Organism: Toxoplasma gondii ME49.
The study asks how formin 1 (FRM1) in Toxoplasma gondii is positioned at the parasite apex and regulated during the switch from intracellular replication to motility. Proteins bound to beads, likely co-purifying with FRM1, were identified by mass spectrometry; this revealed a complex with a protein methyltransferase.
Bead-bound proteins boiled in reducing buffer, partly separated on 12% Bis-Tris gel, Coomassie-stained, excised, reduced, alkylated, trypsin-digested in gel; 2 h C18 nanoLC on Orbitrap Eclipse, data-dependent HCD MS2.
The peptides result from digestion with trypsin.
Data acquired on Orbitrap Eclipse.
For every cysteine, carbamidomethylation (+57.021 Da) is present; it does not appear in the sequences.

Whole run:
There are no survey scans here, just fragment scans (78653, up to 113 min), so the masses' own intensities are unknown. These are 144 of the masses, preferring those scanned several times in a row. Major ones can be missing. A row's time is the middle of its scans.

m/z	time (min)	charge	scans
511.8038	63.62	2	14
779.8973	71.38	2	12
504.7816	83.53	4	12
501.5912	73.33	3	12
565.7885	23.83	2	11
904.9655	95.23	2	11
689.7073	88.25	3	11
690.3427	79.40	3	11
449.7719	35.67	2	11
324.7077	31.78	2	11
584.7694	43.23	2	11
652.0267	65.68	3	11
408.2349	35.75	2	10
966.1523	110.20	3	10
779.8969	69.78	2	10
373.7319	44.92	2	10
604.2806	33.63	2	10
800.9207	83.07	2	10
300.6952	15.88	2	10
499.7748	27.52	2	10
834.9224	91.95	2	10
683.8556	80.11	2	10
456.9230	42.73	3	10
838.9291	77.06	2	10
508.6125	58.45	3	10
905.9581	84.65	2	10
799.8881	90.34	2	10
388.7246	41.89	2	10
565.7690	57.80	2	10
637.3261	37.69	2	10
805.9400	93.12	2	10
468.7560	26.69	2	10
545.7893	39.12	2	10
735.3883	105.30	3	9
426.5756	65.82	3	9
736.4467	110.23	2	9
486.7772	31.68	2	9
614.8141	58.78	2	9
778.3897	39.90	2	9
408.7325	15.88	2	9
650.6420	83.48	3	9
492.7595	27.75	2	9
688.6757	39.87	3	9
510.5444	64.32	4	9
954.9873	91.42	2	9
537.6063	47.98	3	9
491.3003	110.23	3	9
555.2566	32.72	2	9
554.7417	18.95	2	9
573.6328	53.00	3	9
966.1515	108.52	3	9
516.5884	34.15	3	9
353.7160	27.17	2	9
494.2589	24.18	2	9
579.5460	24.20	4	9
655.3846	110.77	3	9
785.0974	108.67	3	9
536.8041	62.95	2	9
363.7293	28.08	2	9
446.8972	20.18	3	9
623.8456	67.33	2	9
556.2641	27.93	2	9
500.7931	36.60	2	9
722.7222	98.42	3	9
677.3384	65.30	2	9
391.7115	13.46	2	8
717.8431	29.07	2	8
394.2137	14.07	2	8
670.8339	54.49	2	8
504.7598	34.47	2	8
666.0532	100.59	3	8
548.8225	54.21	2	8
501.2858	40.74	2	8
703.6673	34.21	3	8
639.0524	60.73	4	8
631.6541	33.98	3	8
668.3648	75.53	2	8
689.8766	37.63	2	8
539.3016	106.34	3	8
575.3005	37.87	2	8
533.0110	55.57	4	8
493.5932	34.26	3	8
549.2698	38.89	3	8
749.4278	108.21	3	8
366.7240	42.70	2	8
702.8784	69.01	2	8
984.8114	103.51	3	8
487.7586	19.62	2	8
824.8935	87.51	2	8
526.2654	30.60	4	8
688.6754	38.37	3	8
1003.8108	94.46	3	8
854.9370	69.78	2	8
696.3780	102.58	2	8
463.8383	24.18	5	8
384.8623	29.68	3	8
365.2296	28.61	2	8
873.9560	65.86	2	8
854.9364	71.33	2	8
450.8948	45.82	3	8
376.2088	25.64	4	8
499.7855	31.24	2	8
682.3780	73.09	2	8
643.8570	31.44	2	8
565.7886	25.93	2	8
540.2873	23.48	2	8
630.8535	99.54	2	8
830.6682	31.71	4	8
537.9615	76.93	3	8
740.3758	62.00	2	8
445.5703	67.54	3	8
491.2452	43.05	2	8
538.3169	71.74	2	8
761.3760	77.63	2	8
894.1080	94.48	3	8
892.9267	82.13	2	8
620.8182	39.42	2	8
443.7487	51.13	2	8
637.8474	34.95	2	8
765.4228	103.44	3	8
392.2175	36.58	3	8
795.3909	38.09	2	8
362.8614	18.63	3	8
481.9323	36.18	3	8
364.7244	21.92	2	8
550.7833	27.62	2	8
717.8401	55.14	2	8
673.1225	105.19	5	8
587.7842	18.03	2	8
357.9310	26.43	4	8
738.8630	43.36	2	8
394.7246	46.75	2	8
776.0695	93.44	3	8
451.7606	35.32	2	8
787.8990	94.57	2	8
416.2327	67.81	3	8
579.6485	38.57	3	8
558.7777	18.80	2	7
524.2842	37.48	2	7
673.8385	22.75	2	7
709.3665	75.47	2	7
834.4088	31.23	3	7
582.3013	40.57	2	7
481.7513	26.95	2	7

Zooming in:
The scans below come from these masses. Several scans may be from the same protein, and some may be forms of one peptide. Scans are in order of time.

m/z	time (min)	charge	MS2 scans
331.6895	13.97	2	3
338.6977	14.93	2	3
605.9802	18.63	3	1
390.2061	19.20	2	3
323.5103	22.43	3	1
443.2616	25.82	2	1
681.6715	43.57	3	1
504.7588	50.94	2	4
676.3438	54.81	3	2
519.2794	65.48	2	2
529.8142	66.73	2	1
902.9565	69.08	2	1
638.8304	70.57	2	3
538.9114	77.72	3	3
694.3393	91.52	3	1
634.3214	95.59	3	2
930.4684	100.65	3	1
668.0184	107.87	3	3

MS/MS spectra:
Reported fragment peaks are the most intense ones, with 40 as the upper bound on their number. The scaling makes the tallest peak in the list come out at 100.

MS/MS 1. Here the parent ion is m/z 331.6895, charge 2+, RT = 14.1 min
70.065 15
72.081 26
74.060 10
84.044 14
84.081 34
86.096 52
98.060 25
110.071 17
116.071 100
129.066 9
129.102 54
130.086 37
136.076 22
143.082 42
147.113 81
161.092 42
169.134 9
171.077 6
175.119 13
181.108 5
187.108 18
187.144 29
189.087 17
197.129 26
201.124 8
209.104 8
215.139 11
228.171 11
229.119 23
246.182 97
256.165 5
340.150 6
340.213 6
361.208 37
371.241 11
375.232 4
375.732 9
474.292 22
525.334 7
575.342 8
Best match: not identified

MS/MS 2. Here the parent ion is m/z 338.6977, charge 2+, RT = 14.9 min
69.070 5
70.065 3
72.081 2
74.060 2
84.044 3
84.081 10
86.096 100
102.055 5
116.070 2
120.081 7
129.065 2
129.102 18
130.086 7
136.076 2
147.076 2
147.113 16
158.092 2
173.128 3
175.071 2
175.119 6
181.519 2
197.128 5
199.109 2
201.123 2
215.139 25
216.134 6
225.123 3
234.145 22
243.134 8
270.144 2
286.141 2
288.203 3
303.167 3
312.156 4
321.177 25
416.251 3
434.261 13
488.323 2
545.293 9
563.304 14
Best match: unassigned

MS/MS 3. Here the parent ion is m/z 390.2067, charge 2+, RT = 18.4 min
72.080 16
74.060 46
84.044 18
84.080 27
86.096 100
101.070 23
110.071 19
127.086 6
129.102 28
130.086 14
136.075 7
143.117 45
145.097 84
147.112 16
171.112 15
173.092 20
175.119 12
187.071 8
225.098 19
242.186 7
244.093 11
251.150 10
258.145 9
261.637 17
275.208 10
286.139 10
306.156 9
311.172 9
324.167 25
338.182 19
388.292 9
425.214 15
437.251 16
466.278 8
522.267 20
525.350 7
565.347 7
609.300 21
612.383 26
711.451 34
Best match: GLSPYSR
Posterior probability: 90%
From: Transmembrane protein (TGME49_240570, S8GQ73)
Assigned peaks: 86.096 is immonium L/I, 136.075 is immonium Y, 143.117 is a2, 171.112 is b2, 175.119 is y1, 258.145 is b3, 261.637 is y4 2+, 425.214 is y3, 522.267 is y4, 609.300 is y5

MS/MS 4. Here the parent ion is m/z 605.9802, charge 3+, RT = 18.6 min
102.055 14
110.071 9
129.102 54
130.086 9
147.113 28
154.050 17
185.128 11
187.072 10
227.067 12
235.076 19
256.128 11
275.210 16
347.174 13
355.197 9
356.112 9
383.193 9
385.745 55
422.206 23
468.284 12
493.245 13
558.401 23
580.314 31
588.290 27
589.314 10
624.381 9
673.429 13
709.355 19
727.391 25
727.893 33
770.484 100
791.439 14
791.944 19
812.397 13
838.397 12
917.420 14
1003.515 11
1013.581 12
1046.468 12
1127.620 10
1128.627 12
Best match: SM[Oxidation]KPASAGGGGEPDGLLKK
Posterior probability: 99%
From: Superoxide dismutase [Fe] (SOD2, A0A125YNW0)
Assigned peaks: 102.055 is immonium E, 129.102 is y1-H2O, 130.086 is y1-NH3, 147.113 is y1, 187.072 is int. GE, 235.076 is b2, 275.210 is y2, 383.193 is int. PDGL, 385.745 is y7 2+, 558.401 is y5, 673.429 is y6, 727.391 is y16 2+, 727.893 is y16 2+ iso1, 770.484 is y7, 791.439 is y17 2+, 791.944 is y17 2+ iso1, 917.420 is b11, 1046.468 is b12, 1127.620 is y12, 1128.627 is y12 iso1

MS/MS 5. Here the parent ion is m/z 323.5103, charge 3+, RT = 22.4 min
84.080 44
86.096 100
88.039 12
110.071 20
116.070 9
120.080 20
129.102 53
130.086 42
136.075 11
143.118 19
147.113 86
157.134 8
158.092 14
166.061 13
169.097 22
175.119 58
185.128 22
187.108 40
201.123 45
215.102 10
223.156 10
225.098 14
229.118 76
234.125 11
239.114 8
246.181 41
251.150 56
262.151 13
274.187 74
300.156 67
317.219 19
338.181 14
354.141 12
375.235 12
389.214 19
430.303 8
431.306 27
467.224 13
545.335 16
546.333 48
Best match: LHTDLDVR
Posterior probability: 99%
From: Transmembrane protein (TGME49_240570, S8GQ73)
Assigned peaks: 86.096 is immonium L/I, 88.039 is immonium D, 110.071 is immonium H, 158.092 is y1-NH3, 175.119 is y1, 223.156 is a2, 251.150 is b2, 274.187 is y2, 354.141 is int. HTD, 389.214 is y3, 467.224 is b4

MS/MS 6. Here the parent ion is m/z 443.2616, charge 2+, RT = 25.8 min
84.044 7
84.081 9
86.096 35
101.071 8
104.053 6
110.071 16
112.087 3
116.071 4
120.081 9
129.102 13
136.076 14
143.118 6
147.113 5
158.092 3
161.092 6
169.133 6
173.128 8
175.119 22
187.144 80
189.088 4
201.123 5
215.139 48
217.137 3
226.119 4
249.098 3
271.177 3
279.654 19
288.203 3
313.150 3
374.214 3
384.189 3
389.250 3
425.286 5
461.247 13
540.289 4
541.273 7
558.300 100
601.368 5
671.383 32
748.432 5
Best match: TLLPSQAR
Posterior probability: 99%
From: Transmembrane protein (TGME49_240570, S8GQ73)
Assigned peaks: 84.044 is immonium Q-NH3, 86.096 is immonium L/I, 101.071 is immonium Q, 112.087 is immonium R-NH3, 158.092 is y1-NH3, 175.119 is y1, 187.144 is a2, 215.139 is b2, 279.654 is y5 2+, 313.150 is int. PSQ, 374.214 is y3, 384.189 is int. PSQA, 461.247 is y4, 540.289 is y5-H2O, 541.273 is y5-NH3, 558.300 is y5, 671.383 is y6

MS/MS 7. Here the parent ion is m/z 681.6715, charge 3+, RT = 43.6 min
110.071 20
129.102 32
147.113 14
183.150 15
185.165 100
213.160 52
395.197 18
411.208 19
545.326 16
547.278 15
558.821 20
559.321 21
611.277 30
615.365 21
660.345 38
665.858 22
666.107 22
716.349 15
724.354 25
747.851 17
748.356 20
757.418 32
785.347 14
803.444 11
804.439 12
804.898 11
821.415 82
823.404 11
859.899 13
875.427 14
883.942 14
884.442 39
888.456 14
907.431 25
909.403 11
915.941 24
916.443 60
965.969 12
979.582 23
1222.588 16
Best match: IVLEQTHDANTPITDTM[Oxidation]K
Posterior probability: 90%
From: Superoxide dismutase [Fe] (SOD2, A0A125YNW0)
Assigned peaks: 110.071 is immonium H, 129.102 is y1-H2O, 147.113 is y1, 185.165 is a2, 213.160 is b2, 395.197 is y3, 411.208 is y7 2+, 547.278 is y5-CH4SO, 611.277 is y5, 660.345 is b12 2+, 724.354 is y6, 803.444 is b7-H2O, 804.439 is b7-NH3, 821.415 is y7, 875.427 is b16 2+, 907.431 is y16-NH3 2+, 915.941 is y16 2+, 1222.588 is b11

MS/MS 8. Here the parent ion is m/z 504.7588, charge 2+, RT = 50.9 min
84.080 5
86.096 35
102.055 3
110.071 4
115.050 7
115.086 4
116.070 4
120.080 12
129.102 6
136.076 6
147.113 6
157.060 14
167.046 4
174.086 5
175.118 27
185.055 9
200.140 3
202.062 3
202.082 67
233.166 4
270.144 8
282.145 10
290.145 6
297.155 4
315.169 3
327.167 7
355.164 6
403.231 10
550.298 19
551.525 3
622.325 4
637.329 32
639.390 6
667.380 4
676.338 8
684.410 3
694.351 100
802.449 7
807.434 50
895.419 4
Best match: SNLGSFIDR
Posterior probability: 99%
From: Transmembrane protein (TGME49_240570, S8GQ73)
Assigned peaks: 86.096 is immonium L/I, 120.080 is immonium F, 174.086 is a2, 175.118 is y1, 185.055 is b2-NH3, 202.082 is b2, 290.145 is y2, 297.155 is b3-H2O, 315.169 is b3, 355.164 is b4-NH3, 403.231 is y3, 550.298 is y4, 637.329 is y5, 676.338 is y6-H2O, 694.351 is y6, 807.434 is y7

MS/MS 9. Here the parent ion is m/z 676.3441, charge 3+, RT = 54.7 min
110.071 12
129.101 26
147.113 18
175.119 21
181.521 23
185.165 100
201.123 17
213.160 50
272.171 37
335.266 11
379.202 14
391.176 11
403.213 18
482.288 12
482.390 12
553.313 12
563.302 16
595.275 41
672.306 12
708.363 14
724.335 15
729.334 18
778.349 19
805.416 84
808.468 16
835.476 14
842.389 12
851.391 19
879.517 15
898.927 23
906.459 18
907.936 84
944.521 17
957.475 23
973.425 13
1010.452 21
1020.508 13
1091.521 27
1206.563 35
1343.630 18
Against scan 7, this peptide measures about 15.98 Da lighter. Shared peaks include that scan's b2 and y1. Moved by the same mass, divided by the ion's charge: that scan's y6 to 708.363, y7 to 805.416, y7 2+ to 403.213, y16 2+ to 907.936.
Best match: IVLEQTHDANTPITDTMK
Posterior probability: 99%
From: Superoxide dismutase [Fe] (SOD2, A0A125YNW0)
Assigned peaks: 110.071 is immonium H, 129.101 is y1-H2O, 147.113 is y1, 185.165 is a2, 213.160 is b2, 379.202 is y3, 403.213 is y7 2+, 595.275 is y5, 708.363 is y6, 778.349 is y14-NH3 2+, 805.416 is y7, 842.389 is y15-H2O 2+, 851.391 is y15 2+, 898.927 is y16-H2O 2+, 906.459 is y8, 907.936 is y16 2+, 957.475 is y17 2+, 1020.508 is y9, 1206.563 is y11, 1343.630 is y12

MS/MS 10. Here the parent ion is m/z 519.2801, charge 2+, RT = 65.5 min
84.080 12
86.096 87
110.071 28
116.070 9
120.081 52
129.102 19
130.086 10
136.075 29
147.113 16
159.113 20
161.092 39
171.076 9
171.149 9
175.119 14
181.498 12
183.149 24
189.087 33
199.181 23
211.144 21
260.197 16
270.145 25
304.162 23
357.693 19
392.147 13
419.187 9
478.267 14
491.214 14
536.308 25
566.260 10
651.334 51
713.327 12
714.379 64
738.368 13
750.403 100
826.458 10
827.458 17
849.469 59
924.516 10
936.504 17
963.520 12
Best match: TSVVDFELK
Posterior probability: 99%
From: Transmembrane protein (TGME49_240570, S8GQ73)
Assigned peaks: 84.080 is immonium K-NH3, 86.096 is immonium L/I, 120.081 is immonium F, 129.102 is y1-H2O, 130.086 is y1-NH3, 147.113 is y1, 161.092 is a2, 171.076 is b2-H2O, 189.087 is b2, 260.197 is y2, 270.145 is b3-H2O, 392.147 is int. DFE, 491.214 is int. VDFE, 536.308 is y4, 651.334 is y5, 750.403 is y6, 849.469 is y7, 936.504 is y8

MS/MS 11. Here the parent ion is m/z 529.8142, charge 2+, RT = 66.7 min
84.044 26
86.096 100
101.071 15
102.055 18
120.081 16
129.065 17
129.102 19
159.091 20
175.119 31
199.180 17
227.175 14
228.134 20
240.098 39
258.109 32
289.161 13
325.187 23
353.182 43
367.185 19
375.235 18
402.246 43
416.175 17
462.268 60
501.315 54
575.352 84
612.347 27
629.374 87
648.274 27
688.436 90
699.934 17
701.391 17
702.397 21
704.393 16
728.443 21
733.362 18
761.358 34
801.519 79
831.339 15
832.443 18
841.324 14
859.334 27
Best match: EQILLSLSR
Posterior probability: 99%
From: Transmembrane protein (TGME49_240570, S8GQ73)
Assigned peaks: 84.044 is immonium E-H2O, 86.096 is immonium L/I, 101.071 is immonium Q, 102.055 is a1, 175.119 is y1, 199.180 is int. IL-CO, 227.175 is int. IL, 240.098 is b2-H2O, 258.109 is b2, 353.182 is b3-H2O, 375.235 is y3, 462.268 is y4, 575.352 is y5, 688.436 is y6, 801.519 is y7

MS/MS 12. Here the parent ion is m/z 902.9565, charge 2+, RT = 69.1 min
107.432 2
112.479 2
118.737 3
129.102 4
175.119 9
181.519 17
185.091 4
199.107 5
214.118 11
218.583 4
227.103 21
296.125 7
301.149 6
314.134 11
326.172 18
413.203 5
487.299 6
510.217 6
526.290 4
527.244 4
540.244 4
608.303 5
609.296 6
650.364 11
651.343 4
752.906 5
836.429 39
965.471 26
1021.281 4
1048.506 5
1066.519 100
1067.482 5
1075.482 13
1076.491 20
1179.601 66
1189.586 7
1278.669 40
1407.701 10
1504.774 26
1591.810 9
Best match: VNSPEVITEGEYGAALR
Posterior probability: 99%
From: Transmembrane protein (TGME49_240570, S8GQ73)
Assigned peaks: 175.119 is y1, 185.091 is int. SP, 199.107 is int. PE-CO, 214.118 is b2, 227.103 is int. PE, 296.125 is int. SPE-H2O, 301.149 is b3, 314.134 is int. SPE, 326.172 is int. PEV, 413.203 is int. SPEV, 487.299 is y5, 510.217 is b5-NH3, 527.244 is b5, 608.303 is b6-H2O, 609.296 is b6-NH3, 650.364 is y6, 836.429 is y8, 965.471 is y9, 1048.506 is y10-H2O, 1066.519 is y10, 1179.601 is y11, 1278.669 is y12, 1407.701 is y13, 1504.774 is y14, 1591.810 is y15

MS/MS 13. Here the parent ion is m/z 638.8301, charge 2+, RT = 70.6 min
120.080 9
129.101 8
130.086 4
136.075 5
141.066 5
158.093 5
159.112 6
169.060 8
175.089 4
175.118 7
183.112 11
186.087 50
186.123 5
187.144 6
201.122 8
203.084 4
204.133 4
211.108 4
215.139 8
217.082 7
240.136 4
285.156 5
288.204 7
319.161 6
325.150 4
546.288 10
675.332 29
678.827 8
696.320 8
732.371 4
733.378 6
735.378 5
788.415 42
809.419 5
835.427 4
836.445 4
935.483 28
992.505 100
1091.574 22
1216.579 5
Best match: ANVGFLEEEIR
Posterior probability: 99%
From: Transmembrane protein (TGME49_240570, S8GQ73)
Assigned peaks: 120.080 is immonium F, 158.093 is a2, 169.060 is b2-NH3, 175.118 is y1, 186.087 is b2, 285.156 is b3, 288.204 is y2, 325.150 is b4-NH3, 546.288 is y4, 675.332 is y5, 788.415 is y6, 935.483 is y7, 992.505 is y8, 1091.574 is y9

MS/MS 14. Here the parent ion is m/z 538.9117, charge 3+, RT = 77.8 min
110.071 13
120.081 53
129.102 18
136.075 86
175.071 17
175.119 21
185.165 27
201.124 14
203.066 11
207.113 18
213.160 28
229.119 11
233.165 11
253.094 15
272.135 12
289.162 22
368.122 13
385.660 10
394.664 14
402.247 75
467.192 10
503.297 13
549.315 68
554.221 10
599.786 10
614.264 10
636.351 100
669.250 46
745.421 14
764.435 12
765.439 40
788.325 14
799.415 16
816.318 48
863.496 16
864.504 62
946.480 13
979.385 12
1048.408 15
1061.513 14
Best match: DSVDHDFYSFINR
Posterior probability: 99%
From: Transmembrane protein (TGME49_240570, S8GQ73)
Assigned peaks: 110.071 is immonium H, 120.081 is immonium F, 136.075 is immonium Y, 175.071 is a2, 175.119 is y1, 203.066 is b2, 253.094 is int. DH, 272.135 is y2-NH3, 289.162 is y2, 368.122 is int. DHD, 402.247 is y3, 467.192 is int. VDHD, 549.315 is y4, 554.221 is b5, 599.786 is y9 2+, 636.351 is y5, 669.250 is b6, 788.325 is a7, 799.415 is y6, 816.318 is b7, 946.480 is y7, 979.385 is b8, 1048.408 is b9-H2O, 1061.513 is y8

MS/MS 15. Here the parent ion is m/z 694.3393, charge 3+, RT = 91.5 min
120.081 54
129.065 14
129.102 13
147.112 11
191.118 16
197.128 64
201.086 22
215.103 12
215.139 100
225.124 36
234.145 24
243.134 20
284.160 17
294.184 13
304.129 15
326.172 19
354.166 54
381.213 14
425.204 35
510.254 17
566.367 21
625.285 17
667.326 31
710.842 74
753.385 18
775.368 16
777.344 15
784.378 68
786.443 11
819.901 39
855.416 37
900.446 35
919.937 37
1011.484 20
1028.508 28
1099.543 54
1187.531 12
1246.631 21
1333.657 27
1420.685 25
Best match: EIEAAFSSFAQFKDEFSK
Posterior probability: 90%
From: Superoxide dismutase [Fe] (SOD2, A0A125YNW0)
Assigned peaks: 120.081 is immonium F, 129.102 is y1-H2O, 147.112 is y1, 201.086 is int. EA, 215.139 is a2, 225.124 is b2-H2O, 234.145 is y2, 243.134 is b2, 354.166 is b3-H2O, 381.213 is y3, 425.204 is b4-H2O, 510.254 is y4, 625.285 is y5, 667.326 is y11 2+, 710.842 is y12 2+, 753.385 is y6, 775.368 is y13-H2O 2+, 784.378 is y13 2+, 819.901 is y14 2+, 855.416 is y15 2+, 900.446 is y7, 919.937 is y16 2+, 1011.484 is y8-NH3, 1028.508 is y8, 1099.543 is y9, 1246.631 is y10, 1333.657 is y11, 1420.685 is y12

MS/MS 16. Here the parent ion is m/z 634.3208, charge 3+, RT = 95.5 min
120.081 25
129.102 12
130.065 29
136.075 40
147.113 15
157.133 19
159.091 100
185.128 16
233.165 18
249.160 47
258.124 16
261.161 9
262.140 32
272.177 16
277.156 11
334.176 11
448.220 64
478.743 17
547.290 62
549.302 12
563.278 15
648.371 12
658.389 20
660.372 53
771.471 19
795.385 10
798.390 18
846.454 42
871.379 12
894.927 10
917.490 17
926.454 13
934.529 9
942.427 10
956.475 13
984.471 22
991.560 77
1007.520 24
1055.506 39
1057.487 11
Best match: LAAGHFGSGWAWIVWDK
Posterior probability: 99%
From: Superoxide dismutase [Fe] (SOD2, A0A125YNW0)
Assigned peaks: 120.081 is immonium F, 129.102 is y1-H2O, 147.113 is y1, 157.133 is a2, 159.091 is immonium W, 185.128 is b2, 258.124 is int. WA, 262.140 is y2, 448.220 is y3, 547.290 is y4, 660.372 is y5, 798.390 is b9, 846.454 is y6, 917.490 is y7, 956.475 is a10, 984.471 is b10, 1055.506 is b11

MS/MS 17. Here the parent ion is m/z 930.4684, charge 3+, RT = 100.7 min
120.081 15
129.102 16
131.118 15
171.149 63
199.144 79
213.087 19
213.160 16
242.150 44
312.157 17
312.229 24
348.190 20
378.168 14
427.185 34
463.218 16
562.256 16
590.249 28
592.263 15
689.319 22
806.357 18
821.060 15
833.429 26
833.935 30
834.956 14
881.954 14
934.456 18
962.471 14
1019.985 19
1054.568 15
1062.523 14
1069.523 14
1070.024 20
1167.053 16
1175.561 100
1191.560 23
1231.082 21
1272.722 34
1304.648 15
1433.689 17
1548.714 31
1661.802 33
Best match: VVLQPDVDYVIDELEQKDVEDSNK
Posterior probability: 90%
From: Transmembrane protein (TGME49_240570, S8GQ73)
Assigned peaks: 129.102 is y1-H2O, 171.149 is a2, 199.144 is b2, 213.087 is int. PD, 213.160 is int. VL, 242.150 is int. LQ, 312.157 is int. PDV, 312.229 is b3, 348.190 is y3, 378.168 is int. VDY, 427.185 is int. PDVD, 463.218 is y4, 590.249 is int. PDVDY, 592.263 is y5, 689.319 is int. PDVDYV, 806.357 is y7, 934.456 is y8, 962.471 is y16 2+, 1019.985 is y17 2+, 1062.523 is y9, 1069.523 is y18 2+, 1070.024 is y18 2+ iso1, 1167.053 is y20-NH3 2+, 1175.561 is y20 2+, 1191.560 is y10, 1231.082 is y21-NH3 2+, 1304.648 is y11, 1433.689 is y12, 1548.714 is y13, 1661.802 is y14

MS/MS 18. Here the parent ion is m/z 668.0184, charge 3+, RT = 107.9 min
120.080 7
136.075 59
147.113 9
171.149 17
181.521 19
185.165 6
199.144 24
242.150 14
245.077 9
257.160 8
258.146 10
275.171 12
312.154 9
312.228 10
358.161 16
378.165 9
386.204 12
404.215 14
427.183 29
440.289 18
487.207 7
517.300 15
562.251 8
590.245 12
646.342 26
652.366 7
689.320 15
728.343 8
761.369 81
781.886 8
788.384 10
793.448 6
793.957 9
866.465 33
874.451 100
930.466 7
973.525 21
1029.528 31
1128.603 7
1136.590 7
Relative to scan 17, the neutral mass is about 787.35 Da lighter. Recurring here: that scan's b2 and b3. Shifted by that mass: that scan's y9 to 275.171 (y2 here), y10 to 404.215 (y3 here), y11 to 517.300 (y4 here), y12 to 646.342 (y5 here), y13 to 761.369 (y6 here).
Best match: VVLQPDVDYVIDELEQK
Posterior probability: 99%
From: Transmembrane protein (TGME49_240570, S8GQ73)
Assigned peaks: 136.075 is immonium Y, 147.113 is y1, 171.149 is a2, 199.144 is b2, 242.150 is int. LQ, 245.077 is int. DE, 257.160 is y2-H2O, 258.146 is y2-NH3, 275.171 is y2, 312.154 is int. PDV, 312.228 is b3, 358.161 is int. IDE, 378.165 is int. VDY, 386.204 is y3-H2O, 404.215 is y3, 427.183 is int. PDVD, 440.289 is b4, 487.207 is int. DELE, 517.300 is y4, 590.245 is int. PDVDY, 646.342 is y5, 652.366 is b6, 689.320 is int. PDVDYV, 761.369 is y6, 781.886 is y13 2+, 866.465 is b8, 874.451 is y7, 973.525 is y8, 1029.528 is b9, 1128.603 is b10, 1136.590 is y9

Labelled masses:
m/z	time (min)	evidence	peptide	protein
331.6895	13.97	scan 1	unassigned	-
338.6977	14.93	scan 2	unassigned	-
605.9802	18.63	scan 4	SM[Oxidation]KPASAGGGGEPDGLLKK	SOD2
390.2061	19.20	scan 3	GLSPYSR	Transmembrane protein (S8GQ73)
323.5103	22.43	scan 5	LHTDLDVR	Transmembrane protein (S8GQ73)
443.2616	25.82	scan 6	TLLPSQAR	Transmembrane protein (S8GQ73)
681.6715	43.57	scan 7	IVLEQTHDANTPITDTM[Oxidation]K	SOD2
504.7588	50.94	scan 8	SNLGSFIDR	Transmembrane protein (S8GQ73)
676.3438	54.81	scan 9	IVLEQTHDANTPITDTMK	SOD2
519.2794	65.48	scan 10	TSVVDFELK	Transmembrane protein (S8GQ73)
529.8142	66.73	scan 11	EQILLSLSR	Transmembrane protein (S8GQ73)
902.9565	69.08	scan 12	VNSPEVITEGEYGAALR	Transmembrane protein (S8GQ73)
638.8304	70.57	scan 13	ANVGFLEEEIR	Transmembrane protein (S8GQ73)
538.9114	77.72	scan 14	DSVDHDFYSFINR	Transmembrane protein (S8GQ73)
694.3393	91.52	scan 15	EIEAAFSSFAQFKDEFSK	SOD2
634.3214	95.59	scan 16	LAAGHFGSGWAWIVWDK	SOD2
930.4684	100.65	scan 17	VVLQPDVDYVIDELEQKDVEDSNK	Transmembrane protein (S8GQ73)
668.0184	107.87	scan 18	VVLQPDVDYVIDELEQK	Transmembrane protein (S8GQ73)

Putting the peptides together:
- Scans 3, 5, 6, 8, 10, 11, 12, 13, 14, 17 and 18: 11 peptides of Transmembrane protein (TGME49_240570, S8GQ73). These scans cover residues 35-43, 46-76, 165-173, 192-204, 227-243, 299-315, 389-399 and 444-451 of its 504 residues.
- Scans 4, 7, 9, 15 and 16: 4 peptides of Superoxide dismutase [Fe] (SOD2, A0A125YNW0). These scans cover residues 164-217 and 222-239 of its 287 residues.